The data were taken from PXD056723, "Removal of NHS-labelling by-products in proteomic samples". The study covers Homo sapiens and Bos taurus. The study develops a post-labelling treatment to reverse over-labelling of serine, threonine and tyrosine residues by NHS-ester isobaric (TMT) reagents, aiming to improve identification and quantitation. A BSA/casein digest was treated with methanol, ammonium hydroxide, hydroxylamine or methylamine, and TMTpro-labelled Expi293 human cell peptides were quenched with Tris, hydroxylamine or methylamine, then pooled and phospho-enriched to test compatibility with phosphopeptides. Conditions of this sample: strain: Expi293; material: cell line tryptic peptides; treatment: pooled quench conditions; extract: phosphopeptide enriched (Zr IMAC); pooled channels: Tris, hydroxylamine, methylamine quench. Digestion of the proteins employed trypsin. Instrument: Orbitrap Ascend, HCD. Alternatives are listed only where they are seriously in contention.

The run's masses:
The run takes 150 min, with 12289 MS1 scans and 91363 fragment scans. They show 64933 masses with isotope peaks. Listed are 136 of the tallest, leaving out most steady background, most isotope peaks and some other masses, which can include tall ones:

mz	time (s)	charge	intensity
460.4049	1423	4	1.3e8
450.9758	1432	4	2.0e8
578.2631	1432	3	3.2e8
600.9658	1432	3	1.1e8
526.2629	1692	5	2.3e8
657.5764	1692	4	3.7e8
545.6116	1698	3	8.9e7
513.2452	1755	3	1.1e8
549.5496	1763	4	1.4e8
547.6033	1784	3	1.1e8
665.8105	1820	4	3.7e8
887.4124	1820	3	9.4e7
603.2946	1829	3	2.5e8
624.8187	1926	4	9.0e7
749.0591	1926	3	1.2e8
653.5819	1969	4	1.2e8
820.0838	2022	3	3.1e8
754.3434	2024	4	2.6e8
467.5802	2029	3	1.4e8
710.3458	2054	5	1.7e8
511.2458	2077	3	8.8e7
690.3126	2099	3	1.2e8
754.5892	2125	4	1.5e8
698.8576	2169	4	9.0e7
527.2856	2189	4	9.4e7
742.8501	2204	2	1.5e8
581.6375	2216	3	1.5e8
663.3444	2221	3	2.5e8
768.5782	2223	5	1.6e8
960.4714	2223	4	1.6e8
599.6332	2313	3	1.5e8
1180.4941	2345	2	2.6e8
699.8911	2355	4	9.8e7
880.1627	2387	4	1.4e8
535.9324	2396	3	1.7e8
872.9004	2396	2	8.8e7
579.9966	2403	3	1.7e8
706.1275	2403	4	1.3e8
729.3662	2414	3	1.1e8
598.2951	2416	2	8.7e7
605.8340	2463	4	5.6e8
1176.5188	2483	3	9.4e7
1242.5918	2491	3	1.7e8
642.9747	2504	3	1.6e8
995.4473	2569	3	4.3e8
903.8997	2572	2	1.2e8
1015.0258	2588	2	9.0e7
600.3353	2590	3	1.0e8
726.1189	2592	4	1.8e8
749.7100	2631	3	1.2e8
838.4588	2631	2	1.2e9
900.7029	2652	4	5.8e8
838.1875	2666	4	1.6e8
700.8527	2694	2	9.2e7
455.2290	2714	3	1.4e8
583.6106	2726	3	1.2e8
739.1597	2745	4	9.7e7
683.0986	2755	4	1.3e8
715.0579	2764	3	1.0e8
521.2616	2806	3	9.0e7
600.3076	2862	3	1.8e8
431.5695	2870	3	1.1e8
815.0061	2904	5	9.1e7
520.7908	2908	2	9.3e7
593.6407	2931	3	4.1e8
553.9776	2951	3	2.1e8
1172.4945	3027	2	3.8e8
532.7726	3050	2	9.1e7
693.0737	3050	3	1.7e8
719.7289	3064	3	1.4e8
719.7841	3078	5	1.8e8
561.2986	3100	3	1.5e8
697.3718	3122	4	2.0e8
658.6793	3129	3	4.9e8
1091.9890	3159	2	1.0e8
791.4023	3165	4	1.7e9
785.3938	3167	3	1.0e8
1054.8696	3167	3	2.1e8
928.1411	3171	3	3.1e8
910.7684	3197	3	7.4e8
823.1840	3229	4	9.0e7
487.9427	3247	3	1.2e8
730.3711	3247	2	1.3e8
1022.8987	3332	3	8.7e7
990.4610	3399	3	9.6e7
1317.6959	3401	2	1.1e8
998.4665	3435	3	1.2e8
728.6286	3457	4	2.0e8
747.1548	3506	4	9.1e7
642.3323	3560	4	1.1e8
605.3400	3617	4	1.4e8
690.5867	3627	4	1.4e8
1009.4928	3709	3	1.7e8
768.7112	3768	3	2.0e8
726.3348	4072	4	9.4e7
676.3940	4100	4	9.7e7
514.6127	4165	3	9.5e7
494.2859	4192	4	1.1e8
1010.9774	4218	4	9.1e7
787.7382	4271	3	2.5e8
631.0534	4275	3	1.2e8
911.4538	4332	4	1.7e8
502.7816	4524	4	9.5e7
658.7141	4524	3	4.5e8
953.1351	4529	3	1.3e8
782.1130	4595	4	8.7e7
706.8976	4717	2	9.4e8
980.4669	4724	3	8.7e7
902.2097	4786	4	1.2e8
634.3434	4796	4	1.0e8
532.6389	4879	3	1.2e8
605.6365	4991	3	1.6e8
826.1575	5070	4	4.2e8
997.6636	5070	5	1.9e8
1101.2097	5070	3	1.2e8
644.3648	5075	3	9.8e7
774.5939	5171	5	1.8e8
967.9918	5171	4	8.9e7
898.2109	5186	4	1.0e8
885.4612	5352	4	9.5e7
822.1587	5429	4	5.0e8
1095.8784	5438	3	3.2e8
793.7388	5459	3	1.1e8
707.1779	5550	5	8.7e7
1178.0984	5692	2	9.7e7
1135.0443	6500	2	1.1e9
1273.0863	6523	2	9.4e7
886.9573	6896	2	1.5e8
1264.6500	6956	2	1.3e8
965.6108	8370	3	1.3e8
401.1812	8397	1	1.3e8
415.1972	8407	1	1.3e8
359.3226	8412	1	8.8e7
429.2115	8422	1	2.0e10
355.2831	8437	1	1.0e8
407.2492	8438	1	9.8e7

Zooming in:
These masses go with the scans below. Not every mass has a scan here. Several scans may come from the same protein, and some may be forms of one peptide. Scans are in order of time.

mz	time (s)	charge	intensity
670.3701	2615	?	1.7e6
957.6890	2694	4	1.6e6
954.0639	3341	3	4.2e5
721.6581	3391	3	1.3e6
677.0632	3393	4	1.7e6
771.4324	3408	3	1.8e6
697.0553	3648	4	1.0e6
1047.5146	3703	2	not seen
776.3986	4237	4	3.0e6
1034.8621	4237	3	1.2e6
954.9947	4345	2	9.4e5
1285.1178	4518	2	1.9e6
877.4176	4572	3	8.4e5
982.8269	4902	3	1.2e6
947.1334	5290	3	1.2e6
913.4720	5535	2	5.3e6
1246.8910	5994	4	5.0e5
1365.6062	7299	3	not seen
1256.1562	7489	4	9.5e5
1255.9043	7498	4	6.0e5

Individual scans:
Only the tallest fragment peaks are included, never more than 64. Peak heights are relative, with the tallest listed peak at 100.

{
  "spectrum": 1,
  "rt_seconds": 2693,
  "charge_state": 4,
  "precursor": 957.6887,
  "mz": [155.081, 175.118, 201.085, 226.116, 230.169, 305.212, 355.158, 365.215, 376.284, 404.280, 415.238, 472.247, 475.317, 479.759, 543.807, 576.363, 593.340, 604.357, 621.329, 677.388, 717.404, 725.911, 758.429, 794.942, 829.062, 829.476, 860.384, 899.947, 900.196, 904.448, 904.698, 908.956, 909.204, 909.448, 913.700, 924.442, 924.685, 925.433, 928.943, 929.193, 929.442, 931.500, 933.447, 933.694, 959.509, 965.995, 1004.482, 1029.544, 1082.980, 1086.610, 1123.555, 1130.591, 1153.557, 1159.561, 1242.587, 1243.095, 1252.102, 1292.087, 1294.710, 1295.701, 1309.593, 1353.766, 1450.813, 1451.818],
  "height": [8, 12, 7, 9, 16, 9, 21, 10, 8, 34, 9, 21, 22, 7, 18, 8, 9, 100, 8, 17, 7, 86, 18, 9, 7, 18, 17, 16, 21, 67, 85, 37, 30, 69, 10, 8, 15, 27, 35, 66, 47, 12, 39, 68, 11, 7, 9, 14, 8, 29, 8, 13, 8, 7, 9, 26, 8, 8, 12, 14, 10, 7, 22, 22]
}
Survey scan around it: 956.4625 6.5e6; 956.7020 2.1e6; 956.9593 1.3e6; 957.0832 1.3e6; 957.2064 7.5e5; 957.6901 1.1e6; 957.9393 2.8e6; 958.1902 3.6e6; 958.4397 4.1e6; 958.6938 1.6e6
Candidate: [+304.2071]-VAEPGAEATSS[+79.9663]TGEES[+79.9663]GSEHPPAVPMHNK[+304.2071]R
Conf.: 0.10
Not ruled out: [+304.2071]-VAEPGAEATSS[+79.9663]TGEESGS[+79.9663]EHPPAVPMHNK[+304.2071]R (confidence 0.10); [+304.2071]-VAEPGAEATSSTGEES[+79.9663]GS[+79.9663]EHPPAVPMHNK[+304.2071]R (confidence 0.10); [+304.2071]-VAEPGAEATS[+79.9663]S[+79.9663]TGEESGSEHPPAVPMHNK[+304.2071]R (confidence 0.10); anything else (confidence 0.60)
Annotation for the first candidate:
604.36,b3
725.91,y10++
404.28,b1
1086.61,y6
475.32,b2
1451.82,y10 isotope
1450.81,y10
355.16,internal AEPG
543.81,y6++
758.43,b5
677.39,y9++
1029.54,b8
1130.59,b9
175.12,y1
365.22,internal PPAV
305.21,cleaved tag
226.12,internal PGA
593.34,y7++
376.28,a1
576.36,a3
1353.77,y9
717.40,y10-NH3++

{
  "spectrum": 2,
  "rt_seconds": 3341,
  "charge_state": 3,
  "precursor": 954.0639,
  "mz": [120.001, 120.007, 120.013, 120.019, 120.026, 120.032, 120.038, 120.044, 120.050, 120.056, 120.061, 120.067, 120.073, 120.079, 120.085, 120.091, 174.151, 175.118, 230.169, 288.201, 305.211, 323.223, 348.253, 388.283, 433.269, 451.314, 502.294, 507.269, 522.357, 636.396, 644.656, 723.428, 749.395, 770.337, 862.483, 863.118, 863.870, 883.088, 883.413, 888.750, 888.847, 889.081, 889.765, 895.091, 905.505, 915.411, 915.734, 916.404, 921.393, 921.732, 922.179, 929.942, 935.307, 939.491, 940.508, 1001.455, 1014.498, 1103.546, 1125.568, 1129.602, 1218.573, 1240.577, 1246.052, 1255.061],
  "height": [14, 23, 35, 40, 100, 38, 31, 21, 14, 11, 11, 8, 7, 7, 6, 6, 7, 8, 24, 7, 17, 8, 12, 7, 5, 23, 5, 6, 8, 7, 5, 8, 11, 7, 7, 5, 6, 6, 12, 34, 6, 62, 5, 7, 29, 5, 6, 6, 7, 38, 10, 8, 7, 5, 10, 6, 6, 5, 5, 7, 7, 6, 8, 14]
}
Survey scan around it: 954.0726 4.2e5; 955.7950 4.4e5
Candidate: [+304.2071]-SDELLGS[+79.9663]DDS[+79.9663]HDGESESNAK[+304.2071]
Conf.: 0.90
Annotation:
451.31,y1
305.21,cleaved tag
749.40,b4
723.43,y4
522.36,y2
1218.57,b9-H3PO4
921.39,parent-H3PO4+++
862.48,b5
636.40,y3
507.27,b2
1240.58,y9
939.49,y6
1125.57,y8
1103.55,b8-H3PO4

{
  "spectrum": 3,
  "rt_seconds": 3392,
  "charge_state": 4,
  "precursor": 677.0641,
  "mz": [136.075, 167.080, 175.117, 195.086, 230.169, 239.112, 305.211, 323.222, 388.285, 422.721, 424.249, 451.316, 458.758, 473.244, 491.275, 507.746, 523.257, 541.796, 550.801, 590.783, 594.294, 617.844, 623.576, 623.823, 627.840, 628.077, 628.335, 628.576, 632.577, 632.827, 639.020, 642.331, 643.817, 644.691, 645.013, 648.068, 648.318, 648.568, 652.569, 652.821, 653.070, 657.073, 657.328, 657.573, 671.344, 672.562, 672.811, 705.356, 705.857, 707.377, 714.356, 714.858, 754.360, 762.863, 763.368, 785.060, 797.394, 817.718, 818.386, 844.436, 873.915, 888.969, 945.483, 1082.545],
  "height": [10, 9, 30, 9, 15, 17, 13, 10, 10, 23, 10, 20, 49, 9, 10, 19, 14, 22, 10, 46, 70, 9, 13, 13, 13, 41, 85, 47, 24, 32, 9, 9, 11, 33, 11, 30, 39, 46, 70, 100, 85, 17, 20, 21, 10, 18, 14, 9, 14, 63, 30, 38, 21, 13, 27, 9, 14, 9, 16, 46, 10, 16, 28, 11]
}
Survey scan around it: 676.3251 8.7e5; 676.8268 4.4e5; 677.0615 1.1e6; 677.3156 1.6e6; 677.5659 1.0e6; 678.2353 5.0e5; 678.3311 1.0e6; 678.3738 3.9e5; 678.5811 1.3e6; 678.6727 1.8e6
Candidate: [+304.2071]-GELSRS[+79.9663]PS[+79.9663]PFTHTHLAQGYR
Conf.: 0.95
Annotation:
652.82,parent-H3PO4++++ isotope
653.07,parent-H3PO4++++ 2nd isotope
594.29,y5
652.57,parent-H3PO4++++
707.38,y6
458.76,b6-H3PO4++
844.44,y7
590.78,b8-H3PO4++
714.86,y12++ isotope
175.12,y1
714.36,y12++
945.48,y8
763.37,b11-H3PO4++
422.72,y7++
507.75,b6++
672.56,parent-H2O++++
239.11,internal TH
705.86,y12-H2O++ isotope
672.81,parent-NH3++++
797.39,y14-H3PO4++
523.26,y4
305.21,cleaved tag
1082.55,y9
424.25,b5++
136.08,imm. Y
491.28,b2
705.36,y12-H2O++
473.24,y8++

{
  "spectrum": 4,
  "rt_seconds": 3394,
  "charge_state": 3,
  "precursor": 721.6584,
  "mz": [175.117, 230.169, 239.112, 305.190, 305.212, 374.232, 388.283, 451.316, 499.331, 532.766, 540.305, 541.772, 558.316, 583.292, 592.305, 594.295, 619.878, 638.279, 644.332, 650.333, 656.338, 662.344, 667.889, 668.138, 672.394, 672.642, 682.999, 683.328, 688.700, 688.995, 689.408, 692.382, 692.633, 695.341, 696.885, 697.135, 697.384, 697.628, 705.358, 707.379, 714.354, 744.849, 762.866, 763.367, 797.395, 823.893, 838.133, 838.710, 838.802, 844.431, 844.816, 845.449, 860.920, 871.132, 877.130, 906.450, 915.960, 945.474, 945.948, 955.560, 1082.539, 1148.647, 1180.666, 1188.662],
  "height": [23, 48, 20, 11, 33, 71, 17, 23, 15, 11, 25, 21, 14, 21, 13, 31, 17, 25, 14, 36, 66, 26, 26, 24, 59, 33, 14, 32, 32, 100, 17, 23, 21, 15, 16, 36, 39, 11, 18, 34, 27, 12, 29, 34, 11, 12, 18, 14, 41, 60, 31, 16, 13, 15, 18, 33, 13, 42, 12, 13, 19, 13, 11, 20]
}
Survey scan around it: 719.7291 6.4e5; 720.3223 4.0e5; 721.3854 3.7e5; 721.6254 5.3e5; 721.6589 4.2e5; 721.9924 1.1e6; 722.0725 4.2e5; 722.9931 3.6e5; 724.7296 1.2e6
Against scan 3, the neutral mass is about 542.27 Da lighter. Recurring here: that scan's y1, y5, y6, y7, y8 and y9.
Candidate: [+304.2071]-S[+79.9663]PSPFT[+79.9663]HTHLAQGYR
Conf.: 0.60
Not ruled out: [+304.2071]-S[+79.9663]PS[+79.9663]PFTHTHLAQGYR (confidence 0.35)
Annotation for the first candidate:
689.00,parent-H3PO4+++
844.43,y7
945.47,y8
707.38,y6
305.21,cleaved tag
594.30,y5
638.28,b3-H2O
175.12,y1
541.77,y9++
583.29,y10-H3PO4++
1082.54,y9
705.36,y12-H3PO4++
558.32,b3-H3PO4
945.95,b14-H3PO4++
532.77,y9-H2O++
797.40,y14-H3PO4++

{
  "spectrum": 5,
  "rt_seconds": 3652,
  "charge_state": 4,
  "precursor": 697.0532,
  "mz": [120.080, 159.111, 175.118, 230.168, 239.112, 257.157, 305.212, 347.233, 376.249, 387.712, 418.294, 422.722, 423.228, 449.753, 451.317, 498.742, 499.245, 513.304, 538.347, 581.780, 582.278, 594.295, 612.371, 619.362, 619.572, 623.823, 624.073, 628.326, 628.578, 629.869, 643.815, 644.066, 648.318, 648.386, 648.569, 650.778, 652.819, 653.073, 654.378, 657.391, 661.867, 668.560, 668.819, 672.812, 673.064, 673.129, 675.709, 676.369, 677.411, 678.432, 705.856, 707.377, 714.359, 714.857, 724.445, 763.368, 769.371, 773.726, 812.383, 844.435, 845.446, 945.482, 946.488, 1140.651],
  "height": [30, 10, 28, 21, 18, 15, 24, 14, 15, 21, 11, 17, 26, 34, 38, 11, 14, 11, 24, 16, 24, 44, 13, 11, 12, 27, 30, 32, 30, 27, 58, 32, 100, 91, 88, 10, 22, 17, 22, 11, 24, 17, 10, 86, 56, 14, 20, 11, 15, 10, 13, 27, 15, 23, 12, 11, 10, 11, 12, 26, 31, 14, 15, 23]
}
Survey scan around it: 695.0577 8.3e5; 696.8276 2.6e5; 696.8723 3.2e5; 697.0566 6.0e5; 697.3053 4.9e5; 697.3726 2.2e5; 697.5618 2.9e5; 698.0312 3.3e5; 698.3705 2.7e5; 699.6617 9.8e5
Against scan 3, the neutral mass is about 79.96 Da heavier. Shared peaks include that scan's y1, y5, y6, y7, y7++, y8 and y12++.
Candidate: [+304.2071]-GELS[+79.9663]RS[+79.9663]PS[+79.9663]PFTHTHLAQGYR
Conf.: 0.65
Not ruled out: [+304.2071]-GELS[+79.9663]RS[+79.9663]PSPFT[+79.9663]HTHLAQGYR (confidence 0.05); anything else (confidence 0.30)
Annotation for the first candidate:
594.30,y5
120.08,imm. F
175.12,y1
707.38,y6
844.44,y7
305.21,cleaved tag
714.86,y12++ isotope
422.72,y7++
946.49,y8 isotope
714.36,y12++
945.48,y8
498.74,b6-H3PO4++

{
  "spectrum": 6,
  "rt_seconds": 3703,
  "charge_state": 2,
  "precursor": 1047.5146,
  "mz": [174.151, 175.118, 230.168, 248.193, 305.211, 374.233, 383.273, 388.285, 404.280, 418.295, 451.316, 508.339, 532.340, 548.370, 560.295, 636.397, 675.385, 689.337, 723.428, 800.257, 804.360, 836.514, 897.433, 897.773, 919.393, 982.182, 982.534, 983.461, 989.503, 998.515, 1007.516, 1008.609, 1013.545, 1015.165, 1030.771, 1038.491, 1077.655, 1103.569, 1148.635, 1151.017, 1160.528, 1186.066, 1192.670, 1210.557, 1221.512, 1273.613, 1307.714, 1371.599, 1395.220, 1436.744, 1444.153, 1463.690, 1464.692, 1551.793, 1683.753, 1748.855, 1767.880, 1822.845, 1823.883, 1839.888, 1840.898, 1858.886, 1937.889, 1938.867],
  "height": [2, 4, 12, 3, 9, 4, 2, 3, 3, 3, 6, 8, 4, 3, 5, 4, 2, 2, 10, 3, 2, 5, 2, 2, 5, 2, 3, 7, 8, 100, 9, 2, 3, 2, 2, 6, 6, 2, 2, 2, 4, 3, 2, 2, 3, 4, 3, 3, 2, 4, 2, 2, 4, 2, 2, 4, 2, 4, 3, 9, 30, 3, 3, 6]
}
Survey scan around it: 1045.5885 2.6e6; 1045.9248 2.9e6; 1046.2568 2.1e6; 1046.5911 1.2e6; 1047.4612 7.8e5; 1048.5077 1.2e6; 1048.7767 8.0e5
Candidate: [+304.2071]-S[+79.9663]ADEDDQILSQGK[+304.2071]
Conf.: 0.99
Annotation:
998.52,parent-H3PO4++
723.43,y4
305.21,cleaved tag
508.34,y2
451.32,y1
1077.66,y7
1038.49,parent-H2O++
836.51,y5
560.30,b3-H3PO4
919.39,b6-H3PO4
636.40,y3
1273.61,b9-H3PO4
1160.53,b8-H3PO4
1436.74,y10
1371.60,b9
1307.71,y9
1192.67,y8
1551.79,y11
804.36,b5-H3PO4
689.34,b4-H3PO4

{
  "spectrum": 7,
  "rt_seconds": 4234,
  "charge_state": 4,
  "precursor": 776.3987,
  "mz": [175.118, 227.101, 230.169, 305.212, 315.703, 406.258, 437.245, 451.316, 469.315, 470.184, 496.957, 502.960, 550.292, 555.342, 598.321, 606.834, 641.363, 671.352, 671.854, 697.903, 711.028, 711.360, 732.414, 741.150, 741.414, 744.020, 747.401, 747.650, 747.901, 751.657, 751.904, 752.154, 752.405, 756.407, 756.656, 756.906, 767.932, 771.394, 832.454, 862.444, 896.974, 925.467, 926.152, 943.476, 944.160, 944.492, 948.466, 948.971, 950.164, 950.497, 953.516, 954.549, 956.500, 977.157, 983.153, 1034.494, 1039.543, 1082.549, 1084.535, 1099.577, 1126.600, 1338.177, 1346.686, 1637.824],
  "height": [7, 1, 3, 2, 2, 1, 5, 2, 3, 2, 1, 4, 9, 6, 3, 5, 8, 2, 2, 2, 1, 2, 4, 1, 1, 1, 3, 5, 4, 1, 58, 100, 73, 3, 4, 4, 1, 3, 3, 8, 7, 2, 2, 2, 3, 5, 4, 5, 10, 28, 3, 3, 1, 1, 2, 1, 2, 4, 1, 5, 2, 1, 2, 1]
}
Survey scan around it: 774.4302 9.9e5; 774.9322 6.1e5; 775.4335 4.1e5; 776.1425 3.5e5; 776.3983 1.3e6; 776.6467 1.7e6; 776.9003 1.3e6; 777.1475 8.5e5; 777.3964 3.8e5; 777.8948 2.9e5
Candidate: [+304.2071]-TK[+304.2071]VGDGDLS[+79.9663]AEEIPENEVSLRR
Conf.: 0.99
Annotation:
752.15,parent-H3PO4++++ isotope
752.41,parent-H3PO4++++ 2nd isotope
751.90,parent-H3PO4++++
550.29,y9++
862.44,y15-H3PO4++
641.36,b7++
175.12,y1
896.97,b12-H3PO4++
555.34,b5++
948.97,y17-H3PO4++ isotope
1099.58,y9
437.25,y7++
606.83,y10++
1082.55,y9-NH3
948.47,y17-H3PO4++
732.41,b9-H3PO4++
953.52,b13-H3PO4++
469.32,b3++
832.45,b11-H3PO4++
598.32,y10-NH3++
771.39,y13++
305.21,cleaved tag
697.90,b8++
671.85,y11++ isotope
470.18,internal PENE
671.35,y11++
315.70,y5++
1034.49,y19-H3PO4++
406.26,b1
767.93,b10-H3PO4++

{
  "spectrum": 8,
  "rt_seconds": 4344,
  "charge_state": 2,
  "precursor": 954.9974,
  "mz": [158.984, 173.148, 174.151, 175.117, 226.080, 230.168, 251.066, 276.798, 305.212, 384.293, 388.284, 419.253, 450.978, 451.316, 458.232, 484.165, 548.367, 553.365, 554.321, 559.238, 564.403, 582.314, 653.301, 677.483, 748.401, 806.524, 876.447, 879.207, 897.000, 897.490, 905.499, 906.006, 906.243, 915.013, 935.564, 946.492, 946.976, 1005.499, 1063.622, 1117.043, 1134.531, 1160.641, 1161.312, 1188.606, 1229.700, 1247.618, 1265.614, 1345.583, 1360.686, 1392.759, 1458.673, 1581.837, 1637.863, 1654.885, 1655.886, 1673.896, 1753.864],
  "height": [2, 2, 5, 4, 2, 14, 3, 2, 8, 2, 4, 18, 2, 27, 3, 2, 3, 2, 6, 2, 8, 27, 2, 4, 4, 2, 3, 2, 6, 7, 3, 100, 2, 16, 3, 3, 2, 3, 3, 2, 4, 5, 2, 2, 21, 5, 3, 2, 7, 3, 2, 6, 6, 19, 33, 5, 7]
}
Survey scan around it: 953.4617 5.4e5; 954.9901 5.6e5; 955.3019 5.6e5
Candidate: [+304.2071]-NYPS[+79.9663]QEELIK[+304.2071]
Conf.: 0.99
Annotation:
906.01,parent-H3PO4++
451.32,y1
582.31,b2
1229.70,y8-H3PO4
419.25,b1
564.40,y2
305.21,cleaved tag
1360.69,b9-H3PO4
554.32,a2
1247.62,b8-H3PO4
1134.53,b7-H3PO4
677.48,y3
1392.76,y9-H3PO4
935.56,y5
1063.62,y6
876.45,b5-H3PO4
806.52,y4
1345.58,b8
1458.67,b9

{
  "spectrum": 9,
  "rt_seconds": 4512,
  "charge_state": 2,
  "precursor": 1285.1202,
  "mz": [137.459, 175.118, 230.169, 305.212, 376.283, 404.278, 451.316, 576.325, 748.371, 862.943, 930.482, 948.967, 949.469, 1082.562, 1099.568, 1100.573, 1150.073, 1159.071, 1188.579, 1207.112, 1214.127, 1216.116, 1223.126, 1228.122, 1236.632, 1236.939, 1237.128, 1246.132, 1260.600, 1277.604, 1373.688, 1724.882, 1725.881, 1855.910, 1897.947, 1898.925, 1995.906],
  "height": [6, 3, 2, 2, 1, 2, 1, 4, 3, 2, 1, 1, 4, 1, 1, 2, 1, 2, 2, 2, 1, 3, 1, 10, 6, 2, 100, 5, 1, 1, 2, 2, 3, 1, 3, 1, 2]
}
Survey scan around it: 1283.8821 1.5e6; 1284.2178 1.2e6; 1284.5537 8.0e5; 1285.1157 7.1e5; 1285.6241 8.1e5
Candidate: [+304.2071]-VGDGDLS[+79.9663]AEEIPENEVSLRR
Conf.: 0.55
Not ruled out: [+304.2071]-VGDGDLSAEEIPENEVS[+79.9663]LRR (confidence 0.30)
Annotation for the first candidate:
576.33,b3
175.12,y1
748.37,b5
404.28,b1
305.21,cleaved tag
930.48,b7-H3PO4
1099.57,y9
376.28,a1

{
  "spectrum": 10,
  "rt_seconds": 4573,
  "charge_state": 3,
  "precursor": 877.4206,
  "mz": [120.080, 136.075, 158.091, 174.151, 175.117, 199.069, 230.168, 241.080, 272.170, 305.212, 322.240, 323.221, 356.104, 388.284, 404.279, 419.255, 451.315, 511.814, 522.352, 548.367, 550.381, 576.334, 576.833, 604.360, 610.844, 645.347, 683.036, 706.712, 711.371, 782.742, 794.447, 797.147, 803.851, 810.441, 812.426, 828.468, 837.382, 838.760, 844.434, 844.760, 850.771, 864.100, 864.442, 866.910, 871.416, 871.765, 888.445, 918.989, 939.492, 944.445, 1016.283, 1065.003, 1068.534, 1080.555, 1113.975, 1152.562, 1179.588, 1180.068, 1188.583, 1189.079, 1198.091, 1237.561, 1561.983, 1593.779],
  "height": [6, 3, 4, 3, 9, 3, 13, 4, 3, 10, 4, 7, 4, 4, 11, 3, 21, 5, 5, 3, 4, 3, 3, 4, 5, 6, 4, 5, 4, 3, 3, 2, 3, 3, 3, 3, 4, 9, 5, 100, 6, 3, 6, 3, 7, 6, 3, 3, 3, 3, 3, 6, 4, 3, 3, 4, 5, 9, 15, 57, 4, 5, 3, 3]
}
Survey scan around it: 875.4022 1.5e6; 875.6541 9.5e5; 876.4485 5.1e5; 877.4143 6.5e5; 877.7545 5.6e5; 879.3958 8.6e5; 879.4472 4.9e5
Candidate: [+304.2071]-VFC[+57.0215]VEEEDS[+79.9663]ESSLQK[+304.2071]R
Conf.: 0.90
Annotation:
844.76,parent-H3PO4+++
404.28,b1
305.21,cleaved tag
175.12,y1
871.42,parent-H2O+++
120.08,imm. F
1065.00,y15-H3PO4++
1179.59,b15-H3PO4++
610.84,y8-H3PO4++
511.81,y6++
1068.53,b6
837.38,y11-H2O++
711.37,b3
158.09,y1-NH3
576.83,y7++ isotope
939.49,b5
1113.98,y15++
1593.78,y11-H3PO4
810.44,b4
576.33,y7++

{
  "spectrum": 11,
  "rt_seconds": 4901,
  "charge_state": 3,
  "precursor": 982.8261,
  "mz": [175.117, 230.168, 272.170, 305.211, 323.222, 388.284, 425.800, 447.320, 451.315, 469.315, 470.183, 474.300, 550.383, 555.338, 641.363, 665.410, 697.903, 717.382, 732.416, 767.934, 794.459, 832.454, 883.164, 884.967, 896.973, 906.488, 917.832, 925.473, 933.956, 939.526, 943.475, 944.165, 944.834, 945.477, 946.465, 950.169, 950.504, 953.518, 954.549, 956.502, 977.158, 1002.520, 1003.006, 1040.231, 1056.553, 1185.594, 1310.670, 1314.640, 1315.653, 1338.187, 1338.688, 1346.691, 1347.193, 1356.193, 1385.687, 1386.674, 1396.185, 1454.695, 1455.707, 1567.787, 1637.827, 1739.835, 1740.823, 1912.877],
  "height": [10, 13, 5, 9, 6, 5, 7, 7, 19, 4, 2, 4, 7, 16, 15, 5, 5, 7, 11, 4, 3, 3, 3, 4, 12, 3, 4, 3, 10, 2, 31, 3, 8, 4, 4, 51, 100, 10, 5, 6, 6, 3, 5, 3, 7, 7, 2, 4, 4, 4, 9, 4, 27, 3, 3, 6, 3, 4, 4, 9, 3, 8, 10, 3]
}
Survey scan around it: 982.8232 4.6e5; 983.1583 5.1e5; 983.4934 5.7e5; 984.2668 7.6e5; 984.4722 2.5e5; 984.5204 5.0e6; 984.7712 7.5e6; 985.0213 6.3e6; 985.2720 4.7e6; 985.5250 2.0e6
Compared with scan 7, this peptide measures about 156.11 Da lighter. Recurring here: scan 7's b3++, b5++, b7++, b8++ and y1. Shifted by that mass: scan 7's y9 to 943.48 (y8 here).
Candidate: [+304.2071]-TK[+304.2071]VGDGDLS[+79.9663]AEEIPENEVSLR
Conf.: 0.99
Annotation:
950.50,parent-H3PO4+++ isotope
950.17,parent-H3PO4+++
943.48,y8
555.34,b5++
641.36,b7++
896.97,b12-H3PO4++
732.42,b9-H3PO4++
175.12,y1
953.52,b13-H3PO4++
305.21,cleaved tag
1567.79,y14-H3PO4
1739.84,y16-H3PO4
1056.55,y9
1185.59,y10
717.38,y6
1386.67,b20++
977.16,parent-NH3+++
697.90,b8++
767.93,b10-H3PO4++
1455.71,y13-H3PO4 isotope
474.30,y4
1454.70,y13-H3PO4
1315.65,y11 isotope
1314.64,y11
469.32,b3++
832.45,b11-H3PO4++
925.47,y8-H2O
1385.69,y12
470.18,internal PENE

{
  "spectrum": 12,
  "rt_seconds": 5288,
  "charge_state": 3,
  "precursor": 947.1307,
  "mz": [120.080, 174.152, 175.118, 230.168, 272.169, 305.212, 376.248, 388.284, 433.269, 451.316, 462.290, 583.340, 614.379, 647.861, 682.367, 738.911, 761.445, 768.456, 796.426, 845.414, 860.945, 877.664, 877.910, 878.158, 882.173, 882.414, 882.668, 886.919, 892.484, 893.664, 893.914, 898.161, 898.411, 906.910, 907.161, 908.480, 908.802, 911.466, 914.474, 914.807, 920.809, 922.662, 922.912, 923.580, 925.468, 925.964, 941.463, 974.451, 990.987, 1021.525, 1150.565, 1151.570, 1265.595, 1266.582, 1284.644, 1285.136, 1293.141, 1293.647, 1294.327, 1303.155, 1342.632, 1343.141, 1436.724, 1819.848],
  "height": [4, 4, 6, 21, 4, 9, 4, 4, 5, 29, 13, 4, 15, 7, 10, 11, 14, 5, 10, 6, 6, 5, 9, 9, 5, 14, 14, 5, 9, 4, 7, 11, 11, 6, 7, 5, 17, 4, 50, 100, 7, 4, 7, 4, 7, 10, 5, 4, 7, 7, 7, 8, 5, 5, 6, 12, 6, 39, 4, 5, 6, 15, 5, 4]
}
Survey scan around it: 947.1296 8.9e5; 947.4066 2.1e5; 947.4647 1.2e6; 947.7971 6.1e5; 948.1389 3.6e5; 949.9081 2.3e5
Candidate: [+304.2071]-AK[+304.2071]DQNES[+79.9663]LDEEMFYK[+304.2071]
Conf.: 0.99
Annotation:
914.81,parent-H3PO4+++ isotope
914.47,parent-H3PO4+++
451.32,y1
614.38,y2
761.45,y3
462.29,b3++
738.91,b8-H3PO4++
925.96,b11-H3PO4++ isotope
682.37,b7-H3PO4++
796.43,b9-H3PO4++
305.21,cleaved tag
892.48,y4
1151.57,y6 isotope
925.47,b11-H3PO4++
990.99,b12-H3PO4++
1021.53,y5
647.86,b6++
1150.57,y6
860.95,b10-H3PO4++
845.41,b9++
941.46,parent-NH3+++
1265.60,y7
974.45,b11++
120.08,imm. F
923.58,b3
583.34,b5++
376.25,b1

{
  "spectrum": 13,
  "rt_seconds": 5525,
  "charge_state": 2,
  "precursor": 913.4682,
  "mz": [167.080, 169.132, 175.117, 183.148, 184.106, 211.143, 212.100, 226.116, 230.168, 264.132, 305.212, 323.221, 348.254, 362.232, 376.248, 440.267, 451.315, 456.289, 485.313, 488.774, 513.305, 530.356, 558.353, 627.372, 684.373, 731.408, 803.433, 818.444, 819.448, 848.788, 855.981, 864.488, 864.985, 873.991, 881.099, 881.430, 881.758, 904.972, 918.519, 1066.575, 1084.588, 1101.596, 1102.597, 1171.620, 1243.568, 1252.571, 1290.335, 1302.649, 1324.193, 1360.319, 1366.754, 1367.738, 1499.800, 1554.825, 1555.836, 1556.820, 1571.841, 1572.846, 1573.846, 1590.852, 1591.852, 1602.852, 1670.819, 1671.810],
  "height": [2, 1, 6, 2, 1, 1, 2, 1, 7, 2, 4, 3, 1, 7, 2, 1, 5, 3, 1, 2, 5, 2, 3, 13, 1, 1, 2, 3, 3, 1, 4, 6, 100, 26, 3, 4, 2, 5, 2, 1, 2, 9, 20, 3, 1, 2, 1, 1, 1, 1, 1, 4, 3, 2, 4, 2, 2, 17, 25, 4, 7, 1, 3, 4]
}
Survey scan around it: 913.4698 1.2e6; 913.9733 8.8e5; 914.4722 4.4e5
Candidate: [+304.2071]-GPVS[+79.9663]PSVSFQPLAR
Conf.: 0.99
Annotation:
627.37,b4-H3PO4
1101.60,y10
362.23,b1
175.12,y1
864.49,parent-H3PO4++
305.21,cleaved tag
818.44,y7
456.29,y4
558.35,b3
530.36,a3
731.41,y6

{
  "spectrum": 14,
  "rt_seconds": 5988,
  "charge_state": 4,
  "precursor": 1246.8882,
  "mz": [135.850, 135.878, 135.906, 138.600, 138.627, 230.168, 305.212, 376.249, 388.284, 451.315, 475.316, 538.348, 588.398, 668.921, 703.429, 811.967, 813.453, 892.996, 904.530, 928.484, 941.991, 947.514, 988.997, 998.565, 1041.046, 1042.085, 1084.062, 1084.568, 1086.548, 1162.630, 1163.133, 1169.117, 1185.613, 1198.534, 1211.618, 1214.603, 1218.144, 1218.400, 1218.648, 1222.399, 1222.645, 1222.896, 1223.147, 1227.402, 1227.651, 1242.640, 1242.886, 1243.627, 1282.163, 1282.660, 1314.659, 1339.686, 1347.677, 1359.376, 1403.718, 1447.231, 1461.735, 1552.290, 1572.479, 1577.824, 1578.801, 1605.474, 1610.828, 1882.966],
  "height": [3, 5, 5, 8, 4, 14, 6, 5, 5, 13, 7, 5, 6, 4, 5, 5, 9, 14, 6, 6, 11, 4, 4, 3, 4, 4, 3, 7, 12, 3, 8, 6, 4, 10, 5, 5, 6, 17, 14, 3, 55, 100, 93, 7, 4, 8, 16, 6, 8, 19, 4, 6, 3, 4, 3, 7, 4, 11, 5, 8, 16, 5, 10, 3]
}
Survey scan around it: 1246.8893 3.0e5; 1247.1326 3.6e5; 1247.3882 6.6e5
Candidate: [+304.2071]-AVLTSQK[+304.2071]S[+79.9663]SEYPISQNPEGLSADK[+304.2071]FEVSADSSTSK[+304.2071]
Conf.: 0.75
Not ruled out: [+304.2071]-AVLTSQK[+304.2071]SS[+79.9663]EYPISQNPEGLSADK[+304.2071]FEVSADSSTSK[+304.2071] (confidence 0.15)
Annotation for the first candidate:
1282.66,y19++ isotope
1242.89,parent-NH3++++ isotope
893.00,b11-H3PO4++
451.32,y1
1086.55,y8
941.99,b11++
813.45,y5
1163.13,b16-H3PO4++ isotope
1282.16,y19++
1242.64,parent-NH3++++
1084.57,y15++ isotope
475.32,b2
305.21,cleaved tag
1169.12,y17++
588.40,b3
904.53,b6
928.48,y6
538.35,y2
376.25,b1
703.43,b8-H3PO4++
1211.62,b16++
947.51,y12++
1461.74,y11
1185.61,y9
1314.66,y10
668.92,b7++
1222.40,parent-H3PO4++++
1162.63,b16-H3PO4++
1882.97,b11
1084.06,y15++

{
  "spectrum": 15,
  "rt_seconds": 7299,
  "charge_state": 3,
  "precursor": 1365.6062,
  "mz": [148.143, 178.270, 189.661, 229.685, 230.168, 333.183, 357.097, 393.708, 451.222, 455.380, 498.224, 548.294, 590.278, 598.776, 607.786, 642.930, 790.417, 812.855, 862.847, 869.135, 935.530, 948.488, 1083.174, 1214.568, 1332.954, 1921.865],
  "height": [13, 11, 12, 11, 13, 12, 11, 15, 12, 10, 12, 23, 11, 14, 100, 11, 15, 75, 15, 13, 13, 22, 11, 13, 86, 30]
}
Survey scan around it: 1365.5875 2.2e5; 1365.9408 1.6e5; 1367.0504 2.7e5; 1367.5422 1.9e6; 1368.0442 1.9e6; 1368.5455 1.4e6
Candidate: [+304.2071]-QDLEGTPYLESGISLFSDDPES[+79.9663]DPSEDRAPESAR via the M+1 peak
Conf.: 0.55
Not ruled out: anything else (confidence 0.45)
Annotation:
607.79,y11++
812.86,y15-H3PO4++
548.29,b2
948.49,b6
393.71,y7++
790.42,b4
598.78,y11-H2O++
1214.57,y11
333.18,y3
451.22,y8++
590.28,internal PYLES

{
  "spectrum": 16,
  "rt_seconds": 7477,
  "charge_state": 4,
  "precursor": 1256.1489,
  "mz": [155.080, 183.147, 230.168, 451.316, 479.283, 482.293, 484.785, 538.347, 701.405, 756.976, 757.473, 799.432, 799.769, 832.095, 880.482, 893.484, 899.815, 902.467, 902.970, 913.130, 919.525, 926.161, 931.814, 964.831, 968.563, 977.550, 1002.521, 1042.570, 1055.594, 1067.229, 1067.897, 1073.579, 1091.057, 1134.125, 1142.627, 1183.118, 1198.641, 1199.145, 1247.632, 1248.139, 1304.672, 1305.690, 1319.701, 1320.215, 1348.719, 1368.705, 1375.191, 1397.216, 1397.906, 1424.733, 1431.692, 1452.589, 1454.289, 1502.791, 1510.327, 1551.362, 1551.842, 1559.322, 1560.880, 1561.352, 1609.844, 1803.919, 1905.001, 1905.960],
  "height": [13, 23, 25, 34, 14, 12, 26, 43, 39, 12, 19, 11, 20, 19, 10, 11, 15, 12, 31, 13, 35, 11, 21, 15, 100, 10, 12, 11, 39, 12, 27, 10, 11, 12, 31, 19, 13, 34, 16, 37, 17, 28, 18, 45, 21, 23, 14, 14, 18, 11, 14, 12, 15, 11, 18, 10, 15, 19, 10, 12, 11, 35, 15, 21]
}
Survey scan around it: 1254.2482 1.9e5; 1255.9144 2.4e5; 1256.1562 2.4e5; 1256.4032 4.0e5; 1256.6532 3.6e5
Candidate: [+304.2071]-K[+304.2071]K[+304.2071]LDDQS[+79.9663]EDEALELEGPLITPGSGSIYSSPGLYSK[+304.2071] via the M+1 peak
Conf.: 0.95
Annotation:
968.56,y6
538.35,y2
701.41,y3
1055.59,y7
1248.14,b13++ isotope
1803.92,y15
451.32,y1
1199.15,b13-H3PO4++ isotope
1142.63,y8
902.97,y15++ isotope
1305.69,y9
484.79,y6++
1368.71,b15++
931.81,b16+++
1183.12,b12++
757.47,b5++ isotope
832.10,b13+++
1397.91,b4
1319.70,b15-H3PO4++
1247.63,b13++
1397.22,b16++
1198.64,b13-H3PO4++
155.08,internal GP
1134.13,b12-H3PO4++
756.98,b5++
902.47,y15++
1091.06,b10++
977.55,b9-H3PO4++

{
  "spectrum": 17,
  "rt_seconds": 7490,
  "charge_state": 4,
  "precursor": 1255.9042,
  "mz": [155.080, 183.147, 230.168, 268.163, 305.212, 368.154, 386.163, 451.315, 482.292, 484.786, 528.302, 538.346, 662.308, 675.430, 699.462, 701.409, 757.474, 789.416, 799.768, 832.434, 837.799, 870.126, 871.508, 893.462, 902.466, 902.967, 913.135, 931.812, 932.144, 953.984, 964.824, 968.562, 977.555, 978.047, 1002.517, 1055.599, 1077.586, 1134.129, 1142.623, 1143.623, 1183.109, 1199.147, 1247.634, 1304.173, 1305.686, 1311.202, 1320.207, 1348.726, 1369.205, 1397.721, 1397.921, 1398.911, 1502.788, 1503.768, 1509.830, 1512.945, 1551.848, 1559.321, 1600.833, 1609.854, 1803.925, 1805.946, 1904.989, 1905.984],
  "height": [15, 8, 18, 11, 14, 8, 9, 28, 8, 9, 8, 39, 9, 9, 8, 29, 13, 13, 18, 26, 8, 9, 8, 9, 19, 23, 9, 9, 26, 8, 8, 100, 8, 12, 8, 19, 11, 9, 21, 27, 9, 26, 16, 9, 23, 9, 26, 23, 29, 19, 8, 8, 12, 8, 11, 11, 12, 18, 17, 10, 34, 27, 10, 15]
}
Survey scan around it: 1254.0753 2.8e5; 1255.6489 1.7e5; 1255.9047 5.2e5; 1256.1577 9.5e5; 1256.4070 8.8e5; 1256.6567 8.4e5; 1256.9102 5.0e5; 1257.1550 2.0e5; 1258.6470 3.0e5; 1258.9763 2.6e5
Candidate: [+304.2071]-K[+304.2071]K[+304.2071]LDDQS[+79.9663]EDEALELEGPLITPGSGSIYSSPGLYSK[+304.2071]
Conf.: 0.99
Annotation:
968.56,y6
538.35,y2
1803.93,y15
701.41,y3
451.32,y1
1143.62,y8 isotope
932.14,b16+++ isotope
1305.69,y9
902.97,y15++ isotope
1142.62,y8
902.47,y15++
1055.60,y7
1600.83,b20-NH3++
1247.63,b13++
155.08,internal GP
1905.98,y16 isotope
305.21,cleaved tag
1509.83,b19-H3PO4++
1077.59,b11-H3PO4++
268.16,internal GPL
1512.95,b5
1904.99,y16
893.46,y15-H2O++
1134.13,b12-H3PO4++
931.81,b16+++
484.79,y6++
1304.17,b14++
1183.11,b12++
386.16,internal PGSGS
871.51,y5
528.30,y7++
977.56,b9-H3PO4++
699.46,b4++
1397.92,b4

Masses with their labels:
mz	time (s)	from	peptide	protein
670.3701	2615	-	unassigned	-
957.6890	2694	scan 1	[+304.2071]-VAEPGAEATSS[+79.9663]TGEES[+79.9663]GSEHPPAVPMHNK[+304.2071]R (only a guess)	RRP1B, if the peptide is right
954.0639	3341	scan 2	[+304.2071]-SDELLGS[+79.9663]DDS[+79.9663]HDGESESNAK[+304.2071]	BRCA1
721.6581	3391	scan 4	[+304.2071]-S[+79.9663]PSPFT[+79.9663]HTHLAQGYR (site uncertain)	BRCA1
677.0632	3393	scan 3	[+304.2071]-GELSRS[+79.9663]PS[+79.9663]PFTHTHLAQGYR	BRCA1
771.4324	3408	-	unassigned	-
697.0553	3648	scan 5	[+304.2071]-GELS[+79.9663]RS[+79.9663]PS[+79.9663]PFTHTHLAQGYR (uncertain)	BRCA1, if the peptide is right
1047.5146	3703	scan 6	[+304.2071]-S[+79.9663]ADEDDQILSQGK[+304.2071]	RRP1B
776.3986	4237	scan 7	[+304.2071]-TK[+304.2071]VGDGDLS[+79.9663]AEEIPENEVSLRR	RRP1B
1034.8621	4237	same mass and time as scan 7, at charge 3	[+304.2071]-TK[+304.2071]VGDGDLS[+79.9663]AEEIPENEVSLRR	RRP1B
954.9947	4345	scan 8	[+304.2071]-NYPS[+79.9663]QEELIK[+304.2071]	BRCA1
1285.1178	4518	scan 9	[+304.2071]-VGDGDLS[+79.9663]AEEIPENEVSLRR (site uncertain)	RRP1B
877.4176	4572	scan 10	[+304.2071]-VFC[+57.0215]VEEEDS[+79.9663]ESSLQK[+304.2071]R	RRP1B
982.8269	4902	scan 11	[+304.2071]-TK[+304.2071]VGDGDLS[+79.9663]AEEIPENEVSLR	RRP1B
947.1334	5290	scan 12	[+304.2071]-AK[+304.2071]DQNES[+79.9663]LDEEMFYK[+304.2071]	FERMT2
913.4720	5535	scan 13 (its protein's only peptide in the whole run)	[+304.2071]-GPVS[+79.9663]PSVSFQPLAR	MAVS (rests on one peptide)
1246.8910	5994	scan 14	[+304.2071]-AVLTSQK[+304.2071]S[+79.9663]SEYPISQNPEGLSADK[+304.2071]FEVSADSSTSK[+304.2071] (site uncertain)	BRCA1
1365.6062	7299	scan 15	[+304.2071]-QDLEGTPYLESGISLFSDDPES[+79.9663]DPSEDRAPESAR via the M+1 peak (uncertain)	BRCA1, if the peptide is right
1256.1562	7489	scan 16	[+304.2071]-K[+304.2071]K[+304.2071]LDDQS[+79.9663]EDEALELEGPLITPGSGSIYSSPGLYSK[+304.2071] via the M+1 peak	FERMT2
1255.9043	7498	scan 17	[+304.2071]-K[+304.2071]K[+304.2071]LDDQS[+79.9663]EDEALELEGPLITPGSGSIYSSPGLYSK[+304.2071]	FERMT2

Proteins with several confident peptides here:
- Scans 2, 3, 4, 8 and 14: 5 peptides of Breast cancer type 1 susceptibility protein (BRCA1, P38398). These scans cover residues 389-408, 1184-1203, 1453-1487 and 1521-1530 of its 1863 residues. Scans 5 and 15 may belong here too.
- Scans 6, 7, 9, 10 and 11: 5 peptides of Ribosomal RNA processing protein 1 homolog B (RRP1B, Q14684). These scans cover residues 237-258, 350-362 and 384-399 of its 758 residues. Scan 1 may belong here too.
- Scans 12, 16 and 17: 2 peptides of Fermitin family homolog 2 (FERMT2, Q96AC1). These scans cover residues 153-187 and 660-674 of its 680 residues.